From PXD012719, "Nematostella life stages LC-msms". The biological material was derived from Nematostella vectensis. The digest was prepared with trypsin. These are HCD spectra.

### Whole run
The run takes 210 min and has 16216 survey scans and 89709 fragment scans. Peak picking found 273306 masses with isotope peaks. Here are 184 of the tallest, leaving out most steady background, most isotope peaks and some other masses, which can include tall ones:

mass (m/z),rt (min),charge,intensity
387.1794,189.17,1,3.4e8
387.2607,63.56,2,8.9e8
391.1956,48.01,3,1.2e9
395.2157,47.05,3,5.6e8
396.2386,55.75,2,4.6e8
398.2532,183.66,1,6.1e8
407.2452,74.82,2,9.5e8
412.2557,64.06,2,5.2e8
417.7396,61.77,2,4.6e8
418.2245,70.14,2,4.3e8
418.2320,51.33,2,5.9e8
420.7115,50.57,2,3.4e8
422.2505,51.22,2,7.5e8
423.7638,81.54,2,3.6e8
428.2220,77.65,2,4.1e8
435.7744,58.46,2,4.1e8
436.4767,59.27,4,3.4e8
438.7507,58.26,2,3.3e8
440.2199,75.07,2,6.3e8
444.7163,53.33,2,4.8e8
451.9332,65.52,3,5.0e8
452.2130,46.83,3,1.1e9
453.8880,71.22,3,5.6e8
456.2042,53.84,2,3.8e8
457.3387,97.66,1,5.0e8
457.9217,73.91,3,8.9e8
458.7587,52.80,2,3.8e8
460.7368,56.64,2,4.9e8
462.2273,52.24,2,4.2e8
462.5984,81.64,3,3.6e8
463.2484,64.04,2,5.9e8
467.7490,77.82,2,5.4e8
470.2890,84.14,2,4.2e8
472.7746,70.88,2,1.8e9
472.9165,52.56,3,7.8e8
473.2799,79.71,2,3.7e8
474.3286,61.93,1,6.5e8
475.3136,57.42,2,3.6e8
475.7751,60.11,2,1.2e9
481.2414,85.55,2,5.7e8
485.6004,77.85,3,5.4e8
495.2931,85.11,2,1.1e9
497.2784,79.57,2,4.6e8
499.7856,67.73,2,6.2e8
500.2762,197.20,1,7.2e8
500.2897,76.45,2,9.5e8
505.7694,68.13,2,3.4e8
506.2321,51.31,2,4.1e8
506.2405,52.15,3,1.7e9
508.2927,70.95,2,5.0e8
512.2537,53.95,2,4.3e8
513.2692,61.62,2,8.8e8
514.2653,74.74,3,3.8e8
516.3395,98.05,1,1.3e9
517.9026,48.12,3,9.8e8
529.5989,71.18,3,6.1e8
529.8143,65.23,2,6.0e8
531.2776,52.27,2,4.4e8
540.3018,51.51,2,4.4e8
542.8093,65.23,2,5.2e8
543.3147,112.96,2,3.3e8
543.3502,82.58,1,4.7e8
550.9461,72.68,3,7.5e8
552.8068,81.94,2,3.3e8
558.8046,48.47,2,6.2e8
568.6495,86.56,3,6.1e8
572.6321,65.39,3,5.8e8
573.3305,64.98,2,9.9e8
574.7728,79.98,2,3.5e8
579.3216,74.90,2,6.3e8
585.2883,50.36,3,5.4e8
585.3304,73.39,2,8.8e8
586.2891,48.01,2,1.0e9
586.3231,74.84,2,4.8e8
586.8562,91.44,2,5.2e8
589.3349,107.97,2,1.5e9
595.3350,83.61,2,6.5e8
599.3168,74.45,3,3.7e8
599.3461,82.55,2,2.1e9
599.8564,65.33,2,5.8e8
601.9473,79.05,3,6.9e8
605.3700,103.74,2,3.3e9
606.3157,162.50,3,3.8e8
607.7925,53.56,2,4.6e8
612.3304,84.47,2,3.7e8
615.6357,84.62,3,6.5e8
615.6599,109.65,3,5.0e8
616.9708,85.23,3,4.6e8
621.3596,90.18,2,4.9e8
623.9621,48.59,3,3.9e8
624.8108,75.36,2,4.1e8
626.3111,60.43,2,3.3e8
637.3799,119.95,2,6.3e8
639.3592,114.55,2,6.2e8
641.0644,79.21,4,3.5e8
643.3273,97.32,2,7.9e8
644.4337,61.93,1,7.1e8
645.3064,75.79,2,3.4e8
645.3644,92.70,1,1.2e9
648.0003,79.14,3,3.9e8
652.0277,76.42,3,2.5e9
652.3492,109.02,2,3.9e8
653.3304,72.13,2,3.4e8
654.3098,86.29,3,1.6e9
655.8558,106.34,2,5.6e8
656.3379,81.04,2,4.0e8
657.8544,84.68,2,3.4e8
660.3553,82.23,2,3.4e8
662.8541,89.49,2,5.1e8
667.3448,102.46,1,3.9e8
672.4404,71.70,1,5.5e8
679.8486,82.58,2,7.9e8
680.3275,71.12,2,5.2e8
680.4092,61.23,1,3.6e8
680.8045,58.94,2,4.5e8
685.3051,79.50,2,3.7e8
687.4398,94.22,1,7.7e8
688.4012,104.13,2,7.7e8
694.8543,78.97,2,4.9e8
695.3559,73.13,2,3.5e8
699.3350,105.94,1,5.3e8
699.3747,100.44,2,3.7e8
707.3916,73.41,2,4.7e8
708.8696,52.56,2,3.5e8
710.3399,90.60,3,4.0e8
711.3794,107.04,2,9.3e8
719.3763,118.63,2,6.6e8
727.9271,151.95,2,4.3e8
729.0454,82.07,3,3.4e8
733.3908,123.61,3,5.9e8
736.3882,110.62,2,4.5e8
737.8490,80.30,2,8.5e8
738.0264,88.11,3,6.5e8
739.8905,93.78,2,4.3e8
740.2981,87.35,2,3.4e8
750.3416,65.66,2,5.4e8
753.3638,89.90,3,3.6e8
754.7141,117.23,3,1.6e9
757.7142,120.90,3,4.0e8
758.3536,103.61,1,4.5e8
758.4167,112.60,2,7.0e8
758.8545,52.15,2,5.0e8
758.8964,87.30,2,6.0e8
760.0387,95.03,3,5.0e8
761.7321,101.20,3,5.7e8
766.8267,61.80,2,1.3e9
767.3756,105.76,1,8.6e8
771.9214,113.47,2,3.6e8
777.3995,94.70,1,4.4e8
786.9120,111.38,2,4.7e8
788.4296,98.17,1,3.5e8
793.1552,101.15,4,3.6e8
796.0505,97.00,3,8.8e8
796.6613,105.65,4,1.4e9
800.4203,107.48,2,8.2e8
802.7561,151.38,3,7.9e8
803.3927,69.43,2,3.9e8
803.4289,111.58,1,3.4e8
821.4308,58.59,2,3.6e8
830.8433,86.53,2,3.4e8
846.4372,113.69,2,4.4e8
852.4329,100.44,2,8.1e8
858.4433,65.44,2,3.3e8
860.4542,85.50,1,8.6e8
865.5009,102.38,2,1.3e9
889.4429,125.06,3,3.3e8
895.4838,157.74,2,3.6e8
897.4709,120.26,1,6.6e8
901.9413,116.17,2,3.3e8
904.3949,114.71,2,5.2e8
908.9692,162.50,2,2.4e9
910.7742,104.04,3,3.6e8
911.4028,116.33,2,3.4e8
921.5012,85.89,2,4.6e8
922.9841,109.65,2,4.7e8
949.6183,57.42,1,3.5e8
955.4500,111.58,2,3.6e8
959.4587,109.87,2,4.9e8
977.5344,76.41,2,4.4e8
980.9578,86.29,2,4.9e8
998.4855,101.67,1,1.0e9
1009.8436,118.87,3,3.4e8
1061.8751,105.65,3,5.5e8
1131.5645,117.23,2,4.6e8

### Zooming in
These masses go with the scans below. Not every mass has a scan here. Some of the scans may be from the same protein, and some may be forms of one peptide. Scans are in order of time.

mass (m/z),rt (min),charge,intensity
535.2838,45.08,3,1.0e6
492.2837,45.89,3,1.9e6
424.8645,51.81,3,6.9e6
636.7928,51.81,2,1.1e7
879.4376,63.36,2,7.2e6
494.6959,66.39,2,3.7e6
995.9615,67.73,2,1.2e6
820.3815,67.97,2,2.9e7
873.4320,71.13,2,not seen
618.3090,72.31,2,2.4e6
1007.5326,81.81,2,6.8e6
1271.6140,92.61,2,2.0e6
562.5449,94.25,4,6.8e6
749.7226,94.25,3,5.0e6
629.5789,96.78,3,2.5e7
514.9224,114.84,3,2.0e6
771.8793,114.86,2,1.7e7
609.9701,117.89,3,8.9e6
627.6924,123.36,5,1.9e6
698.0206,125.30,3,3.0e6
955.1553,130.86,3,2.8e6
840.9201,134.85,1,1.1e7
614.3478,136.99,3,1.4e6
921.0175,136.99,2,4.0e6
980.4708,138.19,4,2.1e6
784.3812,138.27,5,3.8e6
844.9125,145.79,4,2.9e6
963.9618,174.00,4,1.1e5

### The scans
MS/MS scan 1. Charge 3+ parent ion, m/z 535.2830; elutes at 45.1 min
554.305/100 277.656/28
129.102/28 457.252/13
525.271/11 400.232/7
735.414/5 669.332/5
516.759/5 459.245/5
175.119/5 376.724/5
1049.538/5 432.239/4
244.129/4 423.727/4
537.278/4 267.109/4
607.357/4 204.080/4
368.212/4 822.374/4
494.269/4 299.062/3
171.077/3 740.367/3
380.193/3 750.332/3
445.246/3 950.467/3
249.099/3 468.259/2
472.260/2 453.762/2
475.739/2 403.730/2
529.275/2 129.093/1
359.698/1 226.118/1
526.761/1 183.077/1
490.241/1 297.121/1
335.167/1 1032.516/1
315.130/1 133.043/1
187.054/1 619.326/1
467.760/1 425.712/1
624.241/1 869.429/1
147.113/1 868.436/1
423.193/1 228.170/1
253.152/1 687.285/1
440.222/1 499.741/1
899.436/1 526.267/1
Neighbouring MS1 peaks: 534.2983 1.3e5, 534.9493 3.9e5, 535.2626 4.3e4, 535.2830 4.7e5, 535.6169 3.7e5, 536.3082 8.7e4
Top hit: VKEHLQQADPGPQR selected as M+1 (0.99)
Assigned peaks:
m/z 175.12: y1
m/z 226.12: internal-PQ
m/z 228.17: b2
m/z 249.10: internal-EH-H2O
m/z 267.11: internal-EH
m/z 277.66: y5 2+
m/z 315.13: internal-QAD
m/z 335.17: y6 2+
m/z 359.70: b6-NH3 2+
m/z 368.21: b6 2+
m/z 380.19: internal-EHL
m/z 400.23: y3
m/z 423.73: b7-NH3 2+
m/z 425.71: y8-H2O 2+
m/z 432.24: b7 2+
m/z 440.22: y4-NH3
m/z 457.25: y4
m/z 459.25: b8-NH3 2+
m/z 467.76: b8 2+
m/z 468.26: b8 2+ isotope
m/z 494.27: b4
m/z 516.76: b9-NH3 2+
m/z 525.27: b9 2+
m/z 529.28: precursor-NH3 3+
m/z 537.28: y5-NH3
m/z 554.31: y5
m/z 607.36: b5
m/z 669.33: y6
m/z 735.41: b6
m/z 740.37: y7
m/z 868.44: y8
m/z 1032.52: b9-NH3
m/z 1049.54: b9

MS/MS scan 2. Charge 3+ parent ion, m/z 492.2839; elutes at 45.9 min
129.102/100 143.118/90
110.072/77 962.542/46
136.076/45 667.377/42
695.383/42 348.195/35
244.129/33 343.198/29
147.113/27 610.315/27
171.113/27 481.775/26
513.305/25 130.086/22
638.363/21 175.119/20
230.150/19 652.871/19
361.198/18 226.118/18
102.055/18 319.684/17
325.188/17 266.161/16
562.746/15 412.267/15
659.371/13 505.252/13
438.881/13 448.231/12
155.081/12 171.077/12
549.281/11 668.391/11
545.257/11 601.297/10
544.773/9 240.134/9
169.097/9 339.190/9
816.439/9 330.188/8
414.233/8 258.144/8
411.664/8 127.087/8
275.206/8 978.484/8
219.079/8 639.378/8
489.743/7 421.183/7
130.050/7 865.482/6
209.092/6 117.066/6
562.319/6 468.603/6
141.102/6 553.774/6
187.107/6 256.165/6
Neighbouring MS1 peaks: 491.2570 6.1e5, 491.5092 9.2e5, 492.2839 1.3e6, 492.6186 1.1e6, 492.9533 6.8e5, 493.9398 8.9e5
Top hit: AVDKVPGIGPEHKK (0.99)
Assigned peaks:
m/z 102.06: imm E
m/z 110.07: imm H
m/z 127.09: internal-PG-CO
m/z 129.10: y1-H2O
m/z 130.09: y1-NH3
m/z 143.12: a2
m/z 147.11: y1
m/z 155.08: internal-PG
m/z 171.11: b2
m/z 244.13: internal-DK
m/z 258.14: a3
m/z 266.16: internal-HK
m/z 275.21: y2
m/z 319.68: y5 2+
m/z 325.19: b7-H2O 2+
m/z 339.19: y6-H2O 2+
m/z 343.20: internal-VDK
m/z 348.20: y6 2+
m/z 412.27: y3
m/z 414.23: b4
m/z 421.18: internal-GPEH
m/z 468.60: y13 3+
m/z 481.78: y9 2+
m/z 513.31: b5
m/z 638.36: y5
m/z 652.87: y12 2+
m/z 667.38: b7
m/z 695.38: y6
m/z 865.48: y8
m/z 962.54: y9

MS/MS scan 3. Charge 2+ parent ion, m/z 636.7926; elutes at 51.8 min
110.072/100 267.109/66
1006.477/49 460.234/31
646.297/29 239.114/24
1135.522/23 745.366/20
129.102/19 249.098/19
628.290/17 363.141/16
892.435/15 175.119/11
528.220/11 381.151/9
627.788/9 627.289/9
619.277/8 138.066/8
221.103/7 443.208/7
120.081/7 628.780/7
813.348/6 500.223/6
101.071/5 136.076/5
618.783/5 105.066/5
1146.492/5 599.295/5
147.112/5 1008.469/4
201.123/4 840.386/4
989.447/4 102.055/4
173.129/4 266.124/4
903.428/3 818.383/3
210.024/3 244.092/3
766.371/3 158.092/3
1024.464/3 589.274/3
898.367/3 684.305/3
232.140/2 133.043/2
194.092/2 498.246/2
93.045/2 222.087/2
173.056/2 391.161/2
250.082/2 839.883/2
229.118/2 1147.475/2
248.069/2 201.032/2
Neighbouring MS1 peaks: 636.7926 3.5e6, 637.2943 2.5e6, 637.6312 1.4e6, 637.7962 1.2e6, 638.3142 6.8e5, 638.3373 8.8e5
Top hit: HENFVGEPMGR (0.99)
Assigned peaks:
m/z 102.06: imm E
m/z 110.07: imm H
m/z 120.08: imm F
m/z 158.09: y1-NH3
m/z 175.12: y1
m/z 232.14: y2
m/z 239.11: a2
m/z 244.09: internal-EN
m/z 249.10: b2-H2O
m/z 267.11: b2
m/z 363.14: b3-H2O
m/z 381.15: b3
m/z 391.16: internal-ENF
m/z 443.21: y4-NH3
m/z 460.23: y4
m/z 500.22: a4
m/z 528.22: b4
m/z 589.27: y5
m/z 599.30: a5
m/z 627.29: b5
m/z 627.79: precursor-H2O 2+
m/z 646.30: y6
m/z 684.31: b6
m/z 745.37: y7
m/z 813.35: b7
m/z 892.44: y8
m/z 989.45: y9-NH3
m/z 1006.48: y9
m/z 1135.52: y10

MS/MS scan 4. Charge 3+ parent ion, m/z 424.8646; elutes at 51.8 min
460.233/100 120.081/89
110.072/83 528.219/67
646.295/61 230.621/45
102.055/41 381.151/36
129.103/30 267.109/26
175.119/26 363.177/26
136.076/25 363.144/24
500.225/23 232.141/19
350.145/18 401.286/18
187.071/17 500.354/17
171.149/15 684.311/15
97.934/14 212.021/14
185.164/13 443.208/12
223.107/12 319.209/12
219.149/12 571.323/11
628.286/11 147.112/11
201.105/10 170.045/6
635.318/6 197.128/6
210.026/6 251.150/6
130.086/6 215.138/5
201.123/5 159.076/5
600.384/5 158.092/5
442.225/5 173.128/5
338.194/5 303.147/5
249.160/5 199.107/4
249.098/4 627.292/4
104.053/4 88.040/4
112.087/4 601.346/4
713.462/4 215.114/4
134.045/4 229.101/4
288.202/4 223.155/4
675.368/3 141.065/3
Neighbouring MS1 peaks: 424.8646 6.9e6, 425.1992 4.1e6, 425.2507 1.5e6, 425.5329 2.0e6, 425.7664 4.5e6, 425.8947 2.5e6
The same neutral mass as scan 3, in a different charge state and at about the same time. Shared peaks include that scan's b3, b4, b5, b6, y1, y2, y4 and y6.
Top hit: HENFVGEPMGR (0.99)
Assigned peaks:
m/z 102.06: imm E
m/z 104.05: imm M
m/z 110.07: imm H
m/z 112.09: imm R-NH3
m/z 120.08: imm F
m/z 158.09: y1-NH3
m/z 159.08: internal-GE-CO
m/z 175.12: y1
m/z 187.07: internal-GE
m/z 201.11: internal-PM-CO
m/z 215.11: y2-NH3
m/z 229.10: internal-PM
m/z 230.62: y4 2+
m/z 232.14: y2
m/z 249.10: b2-H2O
m/z 267.11: b2
m/z 363.14: b3-H2O
m/z 363.18: y3
m/z 381.15: b3
m/z 442.23: y4-H2O
m/z 443.21: y4-NH3
m/z 460.23: y4
m/z 500.23: a4
m/z 528.22: b4
m/z 627.29: b5
m/z 628.29: y6-H2O
m/z 646.30: y6
m/z 684.31: b6

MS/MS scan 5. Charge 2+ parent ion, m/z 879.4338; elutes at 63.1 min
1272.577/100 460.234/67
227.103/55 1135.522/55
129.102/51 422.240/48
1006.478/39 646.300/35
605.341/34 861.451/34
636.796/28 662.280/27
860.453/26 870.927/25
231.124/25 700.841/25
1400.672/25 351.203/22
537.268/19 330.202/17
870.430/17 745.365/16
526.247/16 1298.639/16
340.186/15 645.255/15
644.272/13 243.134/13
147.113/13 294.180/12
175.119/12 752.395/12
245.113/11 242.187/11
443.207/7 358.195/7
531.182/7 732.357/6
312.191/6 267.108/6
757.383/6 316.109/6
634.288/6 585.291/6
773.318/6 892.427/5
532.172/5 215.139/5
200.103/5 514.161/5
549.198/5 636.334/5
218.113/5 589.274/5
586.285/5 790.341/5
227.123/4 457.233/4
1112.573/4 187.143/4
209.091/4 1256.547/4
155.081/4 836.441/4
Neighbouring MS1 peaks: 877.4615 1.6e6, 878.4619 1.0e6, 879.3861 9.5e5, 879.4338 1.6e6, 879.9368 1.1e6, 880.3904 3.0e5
Relative to scan 4, this peptide measures about 485.28 Da heavier. The peaks in common include scan 4's y1, y4 and y6. Shifted by that mass: scan 4's b2 to 752.40 (b6 here), b5 to 1112.57 (b9 here).
Top hit: (ac)-TTIKHENFVGEPMGR (0.99)
Assigned peaks:
m/z 175.12: y1
m/z 187.14: internal-TI-CO
m/z 215.14: internal-TI
m/z 227.10: b2-H2O
m/z 242.19: internal-IK
m/z 245.11: b2
m/z 267.11: internal-HE
m/z 330.20: a3
m/z 340.19: b3-H2O
m/z 358.20: b3
m/z 443.21: y4-NH3
m/z 460.23: y4
m/z 589.27: y5
m/z 605.34: b5-H2O
m/z 636.80: y11 2+
m/z 646.30: y6
m/z 700.84: y12 2+
m/z 745.37: y7
m/z 752.40: b6
m/z 757.38: y13 2+
m/z 870.43: precursor-H2O 2+
m/z 870.93: precursor-NH3 2+
m/z 892.43: y8
m/z 1006.48: y9
m/z 1112.57: b9
m/z 1135.52: y10
m/z 1272.58: y11
m/z 1298.64: b11
m/z 1400.67: y12

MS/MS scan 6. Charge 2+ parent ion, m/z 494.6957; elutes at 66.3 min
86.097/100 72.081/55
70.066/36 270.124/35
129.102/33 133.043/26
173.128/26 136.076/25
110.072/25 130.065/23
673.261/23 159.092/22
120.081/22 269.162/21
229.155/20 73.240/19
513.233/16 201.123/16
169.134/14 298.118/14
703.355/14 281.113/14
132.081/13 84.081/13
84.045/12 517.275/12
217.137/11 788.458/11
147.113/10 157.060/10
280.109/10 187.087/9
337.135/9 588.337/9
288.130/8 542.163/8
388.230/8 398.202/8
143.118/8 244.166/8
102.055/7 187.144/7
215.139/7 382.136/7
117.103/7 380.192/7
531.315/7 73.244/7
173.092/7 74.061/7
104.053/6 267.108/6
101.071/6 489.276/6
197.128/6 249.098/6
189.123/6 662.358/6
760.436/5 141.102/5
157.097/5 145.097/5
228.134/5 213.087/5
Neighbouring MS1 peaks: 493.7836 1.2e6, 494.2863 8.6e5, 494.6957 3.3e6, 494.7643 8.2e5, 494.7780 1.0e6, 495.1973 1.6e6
Top hit: EWC(cam)DEHL (0.95)
Assigned peaks:
m/z 84.05: imm E-H2O
m/z 86.10: imm L/I
m/z 102.06: a1
m/z 110.07: imm H
m/z 133.04: imm C(cam)
m/z 159.09: imm W
m/z 269.16: y2
m/z 288.13: a2
m/z 298.12: b2-H2O
m/z 337.14: y5 2+
m/z 380.19: y3-H2O
m/z 382.14: internal-DEH
m/z 398.20: y3
m/z 513.23: y4
m/z 673.26: y5

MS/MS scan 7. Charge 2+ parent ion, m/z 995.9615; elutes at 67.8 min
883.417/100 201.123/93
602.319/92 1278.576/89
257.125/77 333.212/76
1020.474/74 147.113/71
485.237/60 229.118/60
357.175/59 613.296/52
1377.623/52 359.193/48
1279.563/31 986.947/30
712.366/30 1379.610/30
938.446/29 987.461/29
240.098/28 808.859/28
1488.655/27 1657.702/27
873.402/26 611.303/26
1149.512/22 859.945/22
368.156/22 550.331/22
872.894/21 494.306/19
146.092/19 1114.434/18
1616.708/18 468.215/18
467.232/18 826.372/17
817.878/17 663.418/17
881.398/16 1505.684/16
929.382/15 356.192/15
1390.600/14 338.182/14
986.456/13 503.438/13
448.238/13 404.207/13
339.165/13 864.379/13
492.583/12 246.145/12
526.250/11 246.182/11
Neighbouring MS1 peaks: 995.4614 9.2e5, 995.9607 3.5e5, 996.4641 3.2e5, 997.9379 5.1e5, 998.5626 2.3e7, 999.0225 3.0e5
Top hit: DLQQQVEEHGSQYDSVK selected as M+1 (0.99)
Assigned peaks:
m/z 147.11: y1
m/z 201.12: a2
m/z 229.12: b2
m/z 246.18: y2
m/z 257.13: internal-QQ
m/z 333.21: y3
m/z 339.17: b3-H2O
m/z 356.19: internal-QQV
m/z 357.18: b3
m/z 448.24: y4
m/z 467.23: b4-H2O
m/z 468.22: b4-NH3
m/z 485.24: b4
m/z 611.30: y5
m/z 613.30: b5
m/z 712.37: b6
m/z 808.86: y14-NH3 2+
m/z 872.89: y15-NH3 2+
m/z 873.40: y15-NH3 2+ isotope
m/z 881.40: y15 2+
m/z 883.42: y8
m/z 986.46: precursor-H2O 2+
m/z 986.95: precursor-NH3 2+
m/z 1020.47: y9
m/z 1149.51: y10
m/z 1278.58: y11
m/z 1377.62: y12
m/z 1379.61: b12
m/z 1488.66: y13-NH3
m/z 1505.68: y13
m/z 1616.71: y14-NH3
m/z 1657.70: b14

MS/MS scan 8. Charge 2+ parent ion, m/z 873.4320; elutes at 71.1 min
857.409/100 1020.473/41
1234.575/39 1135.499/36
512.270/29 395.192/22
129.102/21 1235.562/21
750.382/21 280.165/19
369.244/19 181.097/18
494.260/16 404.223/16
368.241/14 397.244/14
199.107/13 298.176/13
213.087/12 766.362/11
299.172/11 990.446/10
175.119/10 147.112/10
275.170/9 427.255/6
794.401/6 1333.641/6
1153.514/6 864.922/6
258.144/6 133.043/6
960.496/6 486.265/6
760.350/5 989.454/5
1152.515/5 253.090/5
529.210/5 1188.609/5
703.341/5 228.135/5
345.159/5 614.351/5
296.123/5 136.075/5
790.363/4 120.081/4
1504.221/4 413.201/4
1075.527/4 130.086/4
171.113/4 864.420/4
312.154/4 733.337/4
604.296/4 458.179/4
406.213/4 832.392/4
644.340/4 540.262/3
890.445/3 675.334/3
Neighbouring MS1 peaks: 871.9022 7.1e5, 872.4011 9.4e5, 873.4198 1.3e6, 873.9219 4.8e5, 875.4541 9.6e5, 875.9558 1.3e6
Top hit: TGSPDVLDKVEEAEQK selected as M+1 (0.90)
Assigned peaks:
m/z 129.10: y1-H2O
m/z 130.09: y1-NH3
m/z 147.11: y1
m/z 258.14: y2-NH3
m/z 275.17: y2
m/z 604.30: y5
m/z 644.34: y11 2+
m/z 733.34: y6
m/z 750.38: y13 2+
m/z 832.39: y7
m/z 864.42: precursor-NH3 2+
m/z 864.92: precursor-NH3 2+ isotope
m/z 960.50: y8
m/z 1075.53: y9
m/z 1188.61: y10

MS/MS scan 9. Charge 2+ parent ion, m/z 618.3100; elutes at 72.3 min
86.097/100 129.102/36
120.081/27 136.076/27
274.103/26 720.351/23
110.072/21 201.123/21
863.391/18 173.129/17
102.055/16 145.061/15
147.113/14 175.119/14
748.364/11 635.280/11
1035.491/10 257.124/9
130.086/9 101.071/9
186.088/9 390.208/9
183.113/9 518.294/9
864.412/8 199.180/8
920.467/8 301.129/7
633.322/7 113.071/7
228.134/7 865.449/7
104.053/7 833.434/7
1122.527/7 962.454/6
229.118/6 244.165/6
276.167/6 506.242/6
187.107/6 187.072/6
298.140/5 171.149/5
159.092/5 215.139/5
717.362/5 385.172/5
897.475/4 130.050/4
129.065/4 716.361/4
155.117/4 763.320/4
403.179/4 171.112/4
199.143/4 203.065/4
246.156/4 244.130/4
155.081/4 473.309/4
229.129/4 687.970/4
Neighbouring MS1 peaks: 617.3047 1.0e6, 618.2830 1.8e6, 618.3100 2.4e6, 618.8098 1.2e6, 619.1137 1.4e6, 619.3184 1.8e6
Top hit: LSDSLSDLETR (0.99)
Assigned peaks:
m/z 86.10: imm L/I
m/z 102.06: imm E
m/z 173.13: a2
m/z 175.12: y1
m/z 183.11: b2-H2O
m/z 201.12: b2
m/z 276.17: y2
m/z 298.14: b3-H2O
m/z 385.17: b4-H2O
m/z 403.18: b4
m/z 518.29: y4
m/z 633.32: y5
m/z 720.35: y6
m/z 833.43: y7
m/z 920.47: y8
m/z 1035.49: y9
m/z 1122.53: y10
Probable second peptide in the scan: SGEVDLEEMAR (2+, m/z 618.28): b2 145.06, y2 246.16, b3 274.10, y4 506.24, y5 635.28, y6 748.36, y7 863.39, y8 962.45

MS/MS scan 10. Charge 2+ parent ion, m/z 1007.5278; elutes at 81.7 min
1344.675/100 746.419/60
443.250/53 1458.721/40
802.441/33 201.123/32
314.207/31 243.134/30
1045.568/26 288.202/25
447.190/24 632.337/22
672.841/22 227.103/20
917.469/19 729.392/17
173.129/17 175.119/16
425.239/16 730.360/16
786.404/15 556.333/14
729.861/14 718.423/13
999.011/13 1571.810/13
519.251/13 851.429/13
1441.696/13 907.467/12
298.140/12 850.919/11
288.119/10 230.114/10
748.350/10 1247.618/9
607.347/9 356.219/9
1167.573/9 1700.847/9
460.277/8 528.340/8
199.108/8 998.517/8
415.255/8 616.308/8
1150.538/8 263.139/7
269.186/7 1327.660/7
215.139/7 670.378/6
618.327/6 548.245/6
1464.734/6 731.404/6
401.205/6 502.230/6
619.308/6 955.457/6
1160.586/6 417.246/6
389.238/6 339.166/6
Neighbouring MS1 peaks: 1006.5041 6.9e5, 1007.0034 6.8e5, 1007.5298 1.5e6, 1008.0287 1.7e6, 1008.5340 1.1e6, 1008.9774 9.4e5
Top hit: SLIELNPSDKDAVSQEIR (0.99)
Assigned peaks:
m/z 173.13: a2
m/z 175.12: y1
m/z 201.12: b2
m/z 215.14: internal-IE-CO
m/z 243.13: internal-IE
m/z 288.20: y2
m/z 314.21: b3
m/z 356.22: internal-LIE
m/z 415.26: a4
m/z 417.25: y3
m/z 425.24: b4-H2O
m/z 443.25: b4
m/z 528.34: a5
m/z 556.33: b5
m/z 632.34: y5
m/z 670.38: b6
m/z 672.84: y12 2+
m/z 729.86: y13 2+
m/z 730.36: y13 2+ isotope
m/z 731.40: y6
m/z 786.40: y14 2+
m/z 802.44: y7
m/z 850.92: y15 2+
m/z 907.47: y16 2+
m/z 917.47: y8
m/z 998.52: precursor-H2O 2+
m/z 999.01: precursor-NH3 2+
m/z 1045.57: y9
m/z 1160.59: y10
m/z 1247.62: y11
m/z 1327.66: y12-NH3
m/z 1344.68: y12
m/z 1441.70: y13-NH3
m/z 1458.72: y13
m/z 1571.81: y14
m/z 1700.85: y15

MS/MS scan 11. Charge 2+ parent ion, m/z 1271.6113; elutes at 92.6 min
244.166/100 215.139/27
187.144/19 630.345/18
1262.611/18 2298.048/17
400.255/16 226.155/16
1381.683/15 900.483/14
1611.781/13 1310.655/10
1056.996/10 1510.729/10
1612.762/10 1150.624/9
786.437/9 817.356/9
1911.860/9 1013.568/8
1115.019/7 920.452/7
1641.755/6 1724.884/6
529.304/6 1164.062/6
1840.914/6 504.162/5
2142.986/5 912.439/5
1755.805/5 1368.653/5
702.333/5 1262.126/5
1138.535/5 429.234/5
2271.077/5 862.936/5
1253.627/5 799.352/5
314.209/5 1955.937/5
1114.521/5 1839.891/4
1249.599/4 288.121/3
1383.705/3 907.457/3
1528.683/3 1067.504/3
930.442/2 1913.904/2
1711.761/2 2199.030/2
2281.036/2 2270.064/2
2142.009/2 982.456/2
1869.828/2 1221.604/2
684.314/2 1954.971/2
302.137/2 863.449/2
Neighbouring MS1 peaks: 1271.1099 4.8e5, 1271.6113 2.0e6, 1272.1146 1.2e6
Top hit: TLVDSADDLTEAC(cam)HLNGVTEGVPK selected as M+1 (0.99)
Assigned peaks:
m/z 187.14: a2
m/z 215.14: b2
m/z 226.16: y2-H2O
m/z 244.17: y2
m/z 288.12: internal-TEG
m/z 302.14: internal-VDS
m/z 314.21: b3
m/z 400.26: y4
m/z 429.23: b4
m/z 529.30: y5
m/z 630.35: y6
m/z 684.31: b7-H2O
m/z 702.33: b7
m/z 786.44: y8
m/z 799.35: b8-H2O
m/z 817.36: b8
m/z 862.94: y16 2+
m/z 900.48: y9
m/z 912.44: b9-H2O
m/z 920.45: y17 2+
m/z 930.44: b9
m/z 1013.57: y10
m/z 1057.00: y20 2+
m/z 1114.52: y21 2+
m/z 1115.02: y21 2+ isotope
m/z 1150.62: y11
m/z 1164.06: y22 2+
m/z 1262.13: precursor-H2O 2+
m/z 1262.61: precursor-NH3 2+
m/z 1310.66: y12
m/z 1381.68: y13
m/z 1510.73: y14
m/z 1528.68: b14
m/z 1611.78: y15
m/z 1641.76: b15
m/z 1724.88: y16
m/z 1755.81: b16
m/z 1839.89: y17
m/z 1911.86: b18
m/z 2199.03: b21
m/z 2270.06: a22
m/z 2271.08: a22 isotope
m/z 2281.04: b22-NH3
m/z 2298.05: b22

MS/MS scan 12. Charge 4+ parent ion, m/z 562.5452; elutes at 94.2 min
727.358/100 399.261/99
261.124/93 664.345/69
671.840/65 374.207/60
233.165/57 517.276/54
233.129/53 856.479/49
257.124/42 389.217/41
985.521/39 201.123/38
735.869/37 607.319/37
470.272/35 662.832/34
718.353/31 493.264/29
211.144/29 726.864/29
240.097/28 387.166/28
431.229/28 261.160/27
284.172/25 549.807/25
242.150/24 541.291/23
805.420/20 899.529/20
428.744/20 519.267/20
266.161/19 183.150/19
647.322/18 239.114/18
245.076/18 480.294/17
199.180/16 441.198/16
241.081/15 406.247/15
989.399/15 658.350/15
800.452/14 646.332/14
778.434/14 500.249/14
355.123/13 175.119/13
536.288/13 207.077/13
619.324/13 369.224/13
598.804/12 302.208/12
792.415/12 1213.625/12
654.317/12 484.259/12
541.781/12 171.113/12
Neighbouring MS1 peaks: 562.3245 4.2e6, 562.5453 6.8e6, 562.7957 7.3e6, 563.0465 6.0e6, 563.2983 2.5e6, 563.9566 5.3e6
Top hit: FLQQFLQEDIEGYRPVHK (0.99)
Assigned peaks:
m/z 233.17: a2
m/z 242.15: internal-LQ
m/z 245.08: internal-ED
m/z 257.12: internal-QQ
m/z 261.16: b2
m/z 266.16: y2-H2O
m/z 284.17: y2
m/z 389.22: b3
m/z 428.74: y7 2+
m/z 480.29: y4
m/z 484.26: y8-H2O 2+
m/z 493.26: y8 2+
m/z 500.25: b4-NH3
m/z 517.28: b4
m/z 541.29: y9-NH3 2+
m/z 549.81: y9 2+
m/z 598.80: y10-NH3 2+
m/z 607.32: y10 2+
m/z 646.33: b5-H2O
m/z 647.32: b5-NH3
m/z 662.83: y11-H2O 2+
m/z 664.35: b5
m/z 671.84: y11 2+
m/z 726.86: y12-H2O 2+
m/z 727.36: y12-NH3 2+
m/z 735.87: y12 2+
m/z 792.42: y13 2+
m/z 856.48: y7
m/z 985.52: y8
m/z 1213.63: y10

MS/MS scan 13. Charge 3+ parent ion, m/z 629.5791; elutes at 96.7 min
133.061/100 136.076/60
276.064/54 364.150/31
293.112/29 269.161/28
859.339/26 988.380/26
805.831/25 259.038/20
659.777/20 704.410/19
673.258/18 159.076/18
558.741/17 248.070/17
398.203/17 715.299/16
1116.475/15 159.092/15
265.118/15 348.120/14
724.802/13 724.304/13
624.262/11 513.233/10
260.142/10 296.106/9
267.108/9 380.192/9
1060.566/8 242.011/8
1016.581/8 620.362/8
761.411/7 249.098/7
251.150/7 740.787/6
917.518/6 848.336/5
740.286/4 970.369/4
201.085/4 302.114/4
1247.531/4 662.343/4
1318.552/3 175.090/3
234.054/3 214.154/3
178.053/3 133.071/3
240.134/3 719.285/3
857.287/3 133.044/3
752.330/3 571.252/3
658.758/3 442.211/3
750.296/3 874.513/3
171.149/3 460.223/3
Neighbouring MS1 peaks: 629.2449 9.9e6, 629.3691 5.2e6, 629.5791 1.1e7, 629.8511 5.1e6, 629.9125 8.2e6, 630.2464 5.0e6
Top hit: DC(cam)YEAMKEWC(cam)DEHL selected as M+1 (0.99)
Assigned peaks:
m/z 133.04: imm C(cam)
m/z 136.08: imm Y
m/z 159.09: imm W
m/z 201.09: internal-EA
m/z 248.07: a2
m/z 249.10: internal-EH-H2O
m/z 251.15: y2-H2O
m/z 260.14: internal-MK
m/z 265.12: internal-YE-CO
m/z 267.11: internal-EH
m/z 269.16: y2
m/z 276.06: b2
m/z 293.11: internal-YE
m/z 364.15: internal-YEA
m/z 380.19: y3-H2O
m/z 398.20: y3
m/z 460.22: internal-EAMK
m/z 513.23: y4
m/z 558.74: y8 2+
m/z 624.26: y9 2+
m/z 659.78: y10 2+
m/z 673.26: y5
m/z 715.30: y11-H2O 2+
m/z 724.30: y11 2+
m/z 724.80: y11 2+ isotope
m/z 805.83: y12 2+
m/z 859.34: y6
m/z 970.37: y7-H2O
m/z 988.38: y7
m/z 1116.48: y8
m/z 1318.55: y10

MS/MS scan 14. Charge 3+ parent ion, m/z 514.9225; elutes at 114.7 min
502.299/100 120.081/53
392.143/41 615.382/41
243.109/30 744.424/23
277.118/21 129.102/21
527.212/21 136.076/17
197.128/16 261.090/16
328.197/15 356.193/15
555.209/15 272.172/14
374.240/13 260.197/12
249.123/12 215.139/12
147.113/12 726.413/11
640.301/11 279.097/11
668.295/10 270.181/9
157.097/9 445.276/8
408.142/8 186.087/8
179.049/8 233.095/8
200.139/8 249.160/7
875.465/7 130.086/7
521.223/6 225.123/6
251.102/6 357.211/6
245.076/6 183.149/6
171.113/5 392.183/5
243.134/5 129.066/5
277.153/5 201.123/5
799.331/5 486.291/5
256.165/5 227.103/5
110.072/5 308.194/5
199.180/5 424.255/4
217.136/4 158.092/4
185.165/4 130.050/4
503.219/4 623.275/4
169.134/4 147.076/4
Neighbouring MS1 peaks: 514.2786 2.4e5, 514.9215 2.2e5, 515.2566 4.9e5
Top hit: FEDYIMEIGANIK (0.99)
Assigned peaks:
m/z 120.08: imm F
m/z 129.07: internal-GA
m/z 129.10: y1-H2O
m/z 130.09: y1-NH3
m/z 136.08: imm Y
m/z 147.11: y1
m/z 158.09: internal-AN-CO
m/z 171.11: internal-IG
m/z 186.09: internal-AN
m/z 215.14: internal-EI-CO
m/z 225.12: internal-EI-H2O
m/z 233.10: internal-ME-CO
m/z 243.11: internal-GAN
m/z 243.13: internal-EI
m/z 245.08: internal-ED
m/z 249.12: a2
m/z 249.16: internal-YI-CO
m/z 251.10: internal-DY-CO
m/z 260.20: y2
m/z 261.09: internal-ME
m/z 277.12: b2
m/z 277.15: internal-YI
m/z 279.10: internal-DY
m/z 308.19: y6 2+
m/z 356.19: internal-IGAN
m/z 357.21: y3-NH3
m/z 374.24: y3
m/z 392.14: b3
m/z 392.18: internal-DYI
m/z 408.14: internal-EDY
m/z 445.28: y4
m/z 502.30: y5
m/z 521.22: internal-EDYI
m/z 527.21: a4
m/z 555.21: b4
m/z 615.38: y6
m/z 640.30: a5
m/z 668.30: b5
m/z 726.41: y7-H2O
m/z 744.42: y7
m/z 799.33: b6
m/z 875.47: y8

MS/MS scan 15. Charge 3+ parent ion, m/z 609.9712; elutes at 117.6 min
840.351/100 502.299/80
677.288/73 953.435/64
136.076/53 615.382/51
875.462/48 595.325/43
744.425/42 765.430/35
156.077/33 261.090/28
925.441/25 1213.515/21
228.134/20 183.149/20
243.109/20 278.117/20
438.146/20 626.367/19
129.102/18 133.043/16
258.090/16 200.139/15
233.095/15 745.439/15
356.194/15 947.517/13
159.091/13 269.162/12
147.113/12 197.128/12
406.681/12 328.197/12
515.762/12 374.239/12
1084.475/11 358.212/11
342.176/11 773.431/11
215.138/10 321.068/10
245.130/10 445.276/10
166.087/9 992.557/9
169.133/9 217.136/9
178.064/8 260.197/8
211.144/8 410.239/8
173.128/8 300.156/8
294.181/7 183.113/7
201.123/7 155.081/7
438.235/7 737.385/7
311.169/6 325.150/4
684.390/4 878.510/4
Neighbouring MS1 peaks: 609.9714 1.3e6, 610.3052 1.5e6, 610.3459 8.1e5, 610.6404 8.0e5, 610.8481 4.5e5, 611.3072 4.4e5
Relative to scan 14, this peptide measures about 285.15 Da heavier. Recurring here: scan 14's y1, y2, y3, y4, y5, y6, y7 and y8. Shifted by that mass: scan 14's b3 to 677.29 (b5 here), b4 to 840.35 (b6 here), b5 to 953.44 (b7 here), b6 to 1084.48 (b8 here).
Top hit: ERFEDYIMEIGANIK (0.99)
Assigned peaks:
m/z 129.10: y1-H2O
m/z 136.08: imm Y
m/z 147.11: y1
m/z 200.14: internal-NI-CO
m/z 217.14: internal-IM-CO
m/z 228.13: internal-NI
m/z 233.10: internal-ME-CO
m/z 243.11: internal-GAN
m/z 245.13: internal-IM
m/z 260.20: y2
m/z 261.09: internal-ME
m/z 300.16: internal-EIG
m/z 356.19: internal-IGAN
m/z 374.24: y3
m/z 438.24: y8 2+
m/z 445.28: y4
m/z 502.30: y5
m/z 615.38: y6
m/z 677.29: b5
m/z 744.43: y7
m/z 840.35: b6
m/z 875.46: y8
m/z 925.44: a7
m/z 953.44: b7
m/z 1084.48: b8
m/z 1213.52: b9

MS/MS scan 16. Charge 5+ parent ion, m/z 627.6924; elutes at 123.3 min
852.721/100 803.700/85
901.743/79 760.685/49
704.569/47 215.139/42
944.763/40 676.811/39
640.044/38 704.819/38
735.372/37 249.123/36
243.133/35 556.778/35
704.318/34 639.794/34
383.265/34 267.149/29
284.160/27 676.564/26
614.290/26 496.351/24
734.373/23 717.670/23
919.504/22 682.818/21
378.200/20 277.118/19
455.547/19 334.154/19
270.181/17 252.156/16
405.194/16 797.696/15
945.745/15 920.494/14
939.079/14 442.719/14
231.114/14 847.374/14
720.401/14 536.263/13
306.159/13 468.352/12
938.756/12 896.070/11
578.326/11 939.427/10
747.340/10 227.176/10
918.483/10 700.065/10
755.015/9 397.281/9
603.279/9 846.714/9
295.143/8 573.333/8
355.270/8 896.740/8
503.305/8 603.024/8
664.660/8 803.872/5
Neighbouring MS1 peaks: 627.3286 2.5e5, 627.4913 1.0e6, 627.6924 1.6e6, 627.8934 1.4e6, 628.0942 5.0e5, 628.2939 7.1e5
Top hit: TSLEFFEEC(cam)LRDIEHDVEEHDATRR selected as M+1 (0.99)
Assigned peaks:
m/z 215.14: internal-LE-CO
m/z 243.13: internal-LE
m/z 249.12: internal-EF-CO
m/z 252.16: y4 2+
m/z 267.15: internal-FF-CO
m/z 277.12: internal-EF
m/z 284.16: b3-H2O
m/z 295.14: internal-FF
m/z 378.20: y6 2+
m/z 442.72: y7 2+
m/z 455.55: y11 3+
m/z 503.31: y4
m/z 536.26: y13 3+
m/z 556.78: y9 2+
m/z 614.29: y10 2+
m/z 682.82: y11 2+
m/z 717.67: y17 3+
m/z 747.34: y12 2+
m/z 760.69: y18 3+
m/z 803.70: y19 3+
m/z 852.72: y20 3+
m/z 901.74: y21 3+
m/z 944.76: y22 3+

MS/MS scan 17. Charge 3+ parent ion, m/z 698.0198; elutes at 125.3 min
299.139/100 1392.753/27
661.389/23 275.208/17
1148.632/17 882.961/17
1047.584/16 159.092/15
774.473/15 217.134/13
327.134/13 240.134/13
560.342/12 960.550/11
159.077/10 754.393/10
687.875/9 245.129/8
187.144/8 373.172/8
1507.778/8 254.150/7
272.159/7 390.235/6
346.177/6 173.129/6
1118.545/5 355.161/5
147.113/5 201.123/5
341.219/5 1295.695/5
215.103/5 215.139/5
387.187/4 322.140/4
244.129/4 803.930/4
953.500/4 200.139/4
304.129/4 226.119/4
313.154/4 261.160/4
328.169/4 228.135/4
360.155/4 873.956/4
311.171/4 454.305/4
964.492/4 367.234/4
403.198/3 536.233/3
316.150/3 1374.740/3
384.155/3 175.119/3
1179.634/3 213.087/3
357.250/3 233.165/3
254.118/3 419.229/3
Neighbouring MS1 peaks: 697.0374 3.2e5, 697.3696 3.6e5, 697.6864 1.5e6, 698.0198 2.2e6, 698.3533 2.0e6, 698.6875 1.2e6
Top hit: YYGTVDPFTSWLTGLDKK selected as M+1 (0.99)
Assigned peaks:
m/z 147.11: y1
m/z 159.08: internal-GT
m/z 159.09: imm W
m/z 173.13: internal-TV-CO
m/z 187.14: internal-LT-CO
m/z 201.12: internal-TV
m/z 213.09: internal-DP
m/z 215.10: internal-VD
m/z 215.14: internal-LT
m/z 217.13: internal-PF-CO
m/z 244.13: internal-DK
m/z 245.13: internal-PF
m/z 272.16: y5-NH3 2+
m/z 275.21: y2
m/z 299.14: a2
m/z 304.13: internal-YGT-H2O
m/z 316.15: internal-TVD
m/z 322.14: internal-YGT
m/z 327.13: b2
m/z 346.18: internal-PFT
m/z 360.16: internal-DPF
m/z 373.17: internal-GTVD
m/z 384.16: b3
m/z 387.19: internal-TGLD
m/z 390.24: y3
m/z 560.34: y5
m/z 661.39: y6
m/z 687.88: y12-H2O 2+
m/z 754.39: y13 2+
m/z 774.47: y7
m/z 803.93: y14 2+
m/z 873.96: y16-H2O 2+
m/z 882.96: y16 2+
m/z 960.55: y8
m/z 964.49: y17 2+
m/z 1047.58: y9
m/z 1148.63: y10
m/z 1295.70: y11
m/z 1374.74: y12-H2O
m/z 1392.75: y12
m/z 1507.78: y13

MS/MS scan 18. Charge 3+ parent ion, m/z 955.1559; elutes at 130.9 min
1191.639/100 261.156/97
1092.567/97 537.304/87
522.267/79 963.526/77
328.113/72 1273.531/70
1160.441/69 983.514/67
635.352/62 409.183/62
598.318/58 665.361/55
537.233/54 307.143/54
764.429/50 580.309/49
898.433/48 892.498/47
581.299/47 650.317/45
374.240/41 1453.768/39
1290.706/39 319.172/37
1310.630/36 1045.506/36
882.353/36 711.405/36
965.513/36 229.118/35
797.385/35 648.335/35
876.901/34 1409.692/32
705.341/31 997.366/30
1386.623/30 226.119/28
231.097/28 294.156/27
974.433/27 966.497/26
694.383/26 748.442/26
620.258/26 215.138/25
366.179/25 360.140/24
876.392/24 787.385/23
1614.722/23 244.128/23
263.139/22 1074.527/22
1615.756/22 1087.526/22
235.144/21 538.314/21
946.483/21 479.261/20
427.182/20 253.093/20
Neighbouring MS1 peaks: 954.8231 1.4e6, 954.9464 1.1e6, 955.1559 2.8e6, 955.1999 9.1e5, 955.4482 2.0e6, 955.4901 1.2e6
Top hit: ELAANVISNAPDDVYVVEAQVQYLNK selected as M+1 (0.99)
Assigned peaks:
m/z 215.14: a2
m/z 229.12: internal-VE
m/z 235.14: internal-VY-CO
m/z 244.13: y2-NH3
m/z 261.16: y2
m/z 263.14: internal-VY
m/z 328.11: internal-PDD
m/z 374.24: y3
m/z 427.18: internal-PDDV
m/z 537.30: y4
m/z 580.31: b6-H2O
m/z 581.30: b6-NH3
m/z 598.32: b6
m/z 648.34: y5-NH3
m/z 665.36: y5
m/z 694.38: b7-NH3
m/z 711.41: b7
m/z 764.43: y6
m/z 892.50: y7
m/z 963.53: y8
m/z 965.51: b10-H2O
m/z 966.50: b10-NH3
m/z 983.51: b10
m/z 1092.57: y9
m/z 1191.64: y10
m/z 1290.71: y11
m/z 1310.63: b13
m/z 1409.69: b14
m/z 1453.77: y12

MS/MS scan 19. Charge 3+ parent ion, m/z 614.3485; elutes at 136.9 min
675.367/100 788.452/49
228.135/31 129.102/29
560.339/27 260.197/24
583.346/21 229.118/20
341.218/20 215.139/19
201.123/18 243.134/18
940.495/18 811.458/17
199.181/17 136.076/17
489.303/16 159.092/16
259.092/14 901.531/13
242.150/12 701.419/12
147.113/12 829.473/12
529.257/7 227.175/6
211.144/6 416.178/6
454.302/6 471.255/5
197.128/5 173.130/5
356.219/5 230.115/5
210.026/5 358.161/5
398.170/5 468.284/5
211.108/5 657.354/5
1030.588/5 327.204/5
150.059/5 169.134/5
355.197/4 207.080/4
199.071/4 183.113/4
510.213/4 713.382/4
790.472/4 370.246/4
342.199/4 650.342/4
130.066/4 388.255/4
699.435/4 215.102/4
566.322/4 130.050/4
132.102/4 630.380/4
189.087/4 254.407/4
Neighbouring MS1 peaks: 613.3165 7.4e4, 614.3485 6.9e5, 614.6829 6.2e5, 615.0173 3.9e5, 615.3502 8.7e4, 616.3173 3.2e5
Top hit: VQLLEVEELIDATQLK (0.99)
Assigned peaks:
m/z 129.10: y1-H2O
m/z 147.11: y1
m/z 199.18: internal-LL-CO
m/z 201.12: internal-EV-CO
m/z 211.11: b2-NH3
m/z 215.14: internal-LE-CO
m/z 227.18: internal-LL
m/z 228.14: b2
m/z 229.12: internal-EV
m/z 230.12: internal-TQ
m/z 242.15: internal-QL
m/z 243.13: internal-LE
m/z 259.09: internal-EE
m/z 260.20: y2
m/z 341.22: b3
m/z 356.22: internal-LLE
m/z 358.16: internal-EVE
m/z 370.25: y3-H2O
m/z 388.26: y3
m/z 416.18: internal-DATQ
m/z 454.30: b4
m/z 489.30: y4
m/z 560.34: y5
m/z 566.32: b5-NH3
m/z 583.35: b5
m/z 657.35: y6-H2O
m/z 675.37: y6
m/z 788.45: y7
m/z 811.46: b7
m/z 901.53: y8
m/z 940.50: b8

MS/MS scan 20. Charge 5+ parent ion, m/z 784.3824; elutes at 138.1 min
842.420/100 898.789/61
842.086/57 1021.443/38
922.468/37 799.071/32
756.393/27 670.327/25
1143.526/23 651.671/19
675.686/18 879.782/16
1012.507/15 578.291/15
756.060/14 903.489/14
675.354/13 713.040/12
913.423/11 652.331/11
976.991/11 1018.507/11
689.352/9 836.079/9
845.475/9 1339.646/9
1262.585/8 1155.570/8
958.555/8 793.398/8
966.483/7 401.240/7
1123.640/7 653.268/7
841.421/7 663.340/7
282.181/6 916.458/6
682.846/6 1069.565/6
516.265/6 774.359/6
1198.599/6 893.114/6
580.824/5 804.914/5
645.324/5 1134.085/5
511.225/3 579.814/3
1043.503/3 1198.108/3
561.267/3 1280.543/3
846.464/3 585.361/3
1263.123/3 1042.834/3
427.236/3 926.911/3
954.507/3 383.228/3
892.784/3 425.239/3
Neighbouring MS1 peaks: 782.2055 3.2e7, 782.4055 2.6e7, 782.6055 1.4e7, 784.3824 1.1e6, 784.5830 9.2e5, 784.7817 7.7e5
Top hit: VSLTDFENDMAGIEEELAGMRPVSAVHDTLKEQER selected as M+1 (0.99)
Assigned peaks:
m/z 282.18: b3-H2O
m/z 383.23: b4-H2O
m/z 401.24: b4
m/z 516.27: b5
m/z 561.27: y4
m/z 578.29: y9 2+
m/z 645.32: b6-H2O
m/z 651.67: y17 3+
m/z 663.34: b6
m/z 675.35: y18 3+
m/z 675.69: y18 3+ isotope
m/z 689.35: y5
m/z 713.04: y19 3+
m/z 756.06: y20 3+
m/z 756.39: y13 2+
m/z 774.36: b7-H2O
m/z 799.07: y21 3+
m/z 804.91: y14 2+
m/z 842.09: y22 3+
m/z 842.42: y22 3+ isotope
m/z 879.78: y23 3+
m/z 898.79: y24 3+
m/z 903.49: y7
m/z 922.47: y25 3+
m/z 976.99: y17 2+
m/z 1012.51: y18 2+
m/z 1018.51: y8
m/z 1021.44: b9
m/z 1155.57: y9
m/z 1198.11: y21 2+
m/z 1198.60: y21 2+ isotope
m/z 1280.54: b12

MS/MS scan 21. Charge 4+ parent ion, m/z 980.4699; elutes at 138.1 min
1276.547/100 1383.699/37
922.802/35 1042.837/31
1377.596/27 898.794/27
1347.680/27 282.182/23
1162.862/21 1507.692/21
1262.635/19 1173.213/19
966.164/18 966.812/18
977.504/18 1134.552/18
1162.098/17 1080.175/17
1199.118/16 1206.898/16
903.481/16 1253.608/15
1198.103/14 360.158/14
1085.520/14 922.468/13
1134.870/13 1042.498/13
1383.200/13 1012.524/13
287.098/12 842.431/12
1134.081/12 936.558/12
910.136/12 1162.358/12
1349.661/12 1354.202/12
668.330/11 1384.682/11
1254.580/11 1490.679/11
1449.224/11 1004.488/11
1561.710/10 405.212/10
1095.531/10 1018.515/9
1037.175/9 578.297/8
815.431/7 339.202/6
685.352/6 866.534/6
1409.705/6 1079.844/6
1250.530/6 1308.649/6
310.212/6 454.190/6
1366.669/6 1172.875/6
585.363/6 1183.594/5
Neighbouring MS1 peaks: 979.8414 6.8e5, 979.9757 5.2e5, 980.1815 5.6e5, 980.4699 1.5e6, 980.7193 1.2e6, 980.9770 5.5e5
Top hit: VSLTDFEN(deam)DMAGIEEELAGMRPVSAVHDTLKEQER selected as M+1 (0.65); alternatively VSLTDFENDMAGIEEELAGMRPVSAVHDTLKEQER selected as M+2 (0.25)
Assigned peaks, assuming the first:
m/z 282.18: b3-H2O
m/z 578.30: y9 2+
m/z 898.79: y24 3+
m/z 903.48: y7
m/z 922.47: y25 3+
m/z 922.80: y25 3+ isotope
m/z 966.16: y26 3+
m/z 1004.49: y27 3+
m/z 1012.52: y18 2+
m/z 1018.52: y8
m/z 1042.84: y28 3+
m/z 1134.87: y30 3+
m/z 1173.21: y31 3+
m/z 1198.10: y21 2+
m/z 1206.90: y32 3+
m/z 1253.61: y22-H2O 2+
m/z 1262.64: y22 2+
m/z 1308.65: y11-NH3
m/z 1347.68: y24 2+
m/z 1377.60: b13-NH3
m/z 1383.20: y25 2+
m/z 1383.70: y25 2+ isotope

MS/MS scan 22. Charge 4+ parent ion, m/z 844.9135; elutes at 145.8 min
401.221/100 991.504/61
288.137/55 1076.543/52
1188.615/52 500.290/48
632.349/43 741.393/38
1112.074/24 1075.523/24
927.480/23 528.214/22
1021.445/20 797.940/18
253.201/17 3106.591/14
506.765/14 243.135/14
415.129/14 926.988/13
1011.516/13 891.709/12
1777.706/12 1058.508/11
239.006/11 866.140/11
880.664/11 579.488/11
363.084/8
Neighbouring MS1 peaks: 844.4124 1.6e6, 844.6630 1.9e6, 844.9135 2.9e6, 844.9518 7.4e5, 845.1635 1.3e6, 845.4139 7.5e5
Top hit: VSLTDFENDMAGIEEELAGMRPVSAVHDTLK selected as M+2 (0.60); alternatively something unlisted (0.40)
Assigned peaks:
m/z 741.39: y14 2+
m/z 797.94: y15 2+
m/z 926.99: y17 2+
m/z 991.50: y18 2+
m/z 1021.45: b9
m/z 1112.07: y21 2+

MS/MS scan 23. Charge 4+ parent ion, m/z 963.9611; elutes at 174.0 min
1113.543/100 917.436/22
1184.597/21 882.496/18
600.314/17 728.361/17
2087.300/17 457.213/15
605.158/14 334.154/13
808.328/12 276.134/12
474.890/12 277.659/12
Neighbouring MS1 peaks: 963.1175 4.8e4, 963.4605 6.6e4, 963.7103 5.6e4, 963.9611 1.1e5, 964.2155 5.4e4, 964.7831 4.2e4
Top hit: FQEC(cam)N(deam)EELQTWFTAIIPVMESLAPVSTEPDNVR selected as M+1 (0.30); alternatively FQEC(cam)NEELQTWFTAIIPVMESLAPVSTEPDNVR selected as M+2 (0.20); alternatively FQEC(cam)NEELQ(deam)TWFTAIIPVMESLAPVSTEPDNVR selected as M+1 (0.05); alternatively something unlisted (0.45)
Assigned peaks, assuming the first:
m/z 276.13: b2
m/z 334.15: internal-WF
m/z 457.21: internal-PVME
m/z 600.31: y5
m/z 917.44: y8
m/z 1113.54: y10
m/z 1184.60: y11

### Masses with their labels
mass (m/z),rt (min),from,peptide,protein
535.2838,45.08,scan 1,VKEHLQQADPGPQR selected as M+1,Uncharacterized protein (A7T734)
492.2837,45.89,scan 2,AVDKVPGIGPEHKK,Barrier-to-autointegration factor 1 (A7T0B6)
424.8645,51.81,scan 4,HENFVGEPMGR,Barrier-to-autointegration factor 1 (A7T0B6)
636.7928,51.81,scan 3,HENFVGEPMGR,Barrier-to-autointegration factor 1 (A7T0B6)
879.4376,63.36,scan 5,(ac)-TTIKHENFVGEPMGR,Barrier-to-autointegration factor 1 (A7T0B6)
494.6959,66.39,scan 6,EWC(cam)DEHL,Barrier-to-autointegration factor 1 (A7T0B6)
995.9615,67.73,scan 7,DLQQQVEEHGSQYDSVK selected as M+1,Uncharacterized protein (A7T734)
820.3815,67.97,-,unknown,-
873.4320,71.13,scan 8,TGSPDVLDKVEEAEQK selected as M+1,Uncharacterized protein (A7T734)
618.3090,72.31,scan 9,LSDSLSDLETR,Uncharacterized protein (A7T734)
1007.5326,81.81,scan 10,SLIELNPSDKDAVSQEIR,Uncharacterized protein (A7T734)
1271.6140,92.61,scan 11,TLVDSADDLTEAC(cam)HLNGVTEGVPK selected as M+1,Uncharacterized protein (A7T734)
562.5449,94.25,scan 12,FLQQFLQEDIEGYRPVHK,Uncharacterized protein (A7T734)
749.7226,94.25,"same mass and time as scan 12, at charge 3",FLQQFLQEDIEGYRPVHK,Uncharacterized protein (A7T734)
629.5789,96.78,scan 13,DC(cam)YEAMKEWC(cam)DEHL selected as M+1,Barrier-to-autointegration factor 1 (A7T0B6)
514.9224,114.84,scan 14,FEDYIMEIGANIK,Barrier-to-autointegration factor 1 (A7T0B6)
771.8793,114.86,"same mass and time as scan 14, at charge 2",FEDYIMEIGANIK,Barrier-to-autointegration factor 1 (A7T0B6)
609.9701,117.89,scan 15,ERFEDYIMEIGANIK,Barrier-to-autointegration factor 1 (A7T0B6)
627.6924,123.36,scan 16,TSLEFFEEC(cam)LRDIEHDVEEHDATRR selected as M+1,Uncharacterized protein (A7T734)
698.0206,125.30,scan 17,YYGTVDPFTSWLTGLDKK selected as M+1,Uncharacterized protein (A7T734)
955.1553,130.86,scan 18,ELAANVISNAPDDVYVVEAQVQYLNK selected as M+1,Uncharacterized protein (A7T734)
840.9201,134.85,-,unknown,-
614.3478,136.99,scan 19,VQLLEVEELIDATQLK,Uncharacterized protein (A7T734)
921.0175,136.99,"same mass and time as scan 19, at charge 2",VQLLEVEELIDATQLK,Uncharacterized protein (A7T734)
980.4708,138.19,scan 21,VSLTDFEN(deam)DMAGIEEELAGMRPVSAVHDTLKEQER selected as M+1 (uncertain),Uncharacterized protein (A7T734)
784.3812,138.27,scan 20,VSLTDFENDMAGIEEELAGMRPVSAVHDTLKEQER selected as M+1,Uncharacterized protein (A7T734)
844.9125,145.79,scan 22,VSLTDFENDMAGIEEELAGMRPVSAVHDTLK selected as M+2 (uncertain),"Uncharacterized protein (A7T734), if the peptide is right"
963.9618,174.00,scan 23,FQEC(cam)N(deam)EELQTWFTAIIPVMESLAPVSTEPDNVR selected as M+1 (only a guess),"Uncharacterized protein (A7T734), if the peptide is right"

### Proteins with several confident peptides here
- Scans 1, 7, 8, 9, 10, 11, 12, 16, 17, 18, 19, 20 and 21: 12 peptides of Uncharacterized protein (NEMVEDRAFT_v1g223229, A7T734). These scans cover residues 20-33, 36-46, 111-152, 474-489, 536-560, 568-585, 758-773, 838-872, 893-910 and 933-975 of its 1046 residues. Scans 22 and 23 may belong here too.
- Scans 2, 3, 4, 5, 6, 13, 14 and 15: 7 peptides of Barrier-to-autointegration factor 1 (NEMVEDRAFT_v1g195148, A7T0B6). These scans cover residues 2-16, 18-31, 56-70 and 74-87 of its 87 residues.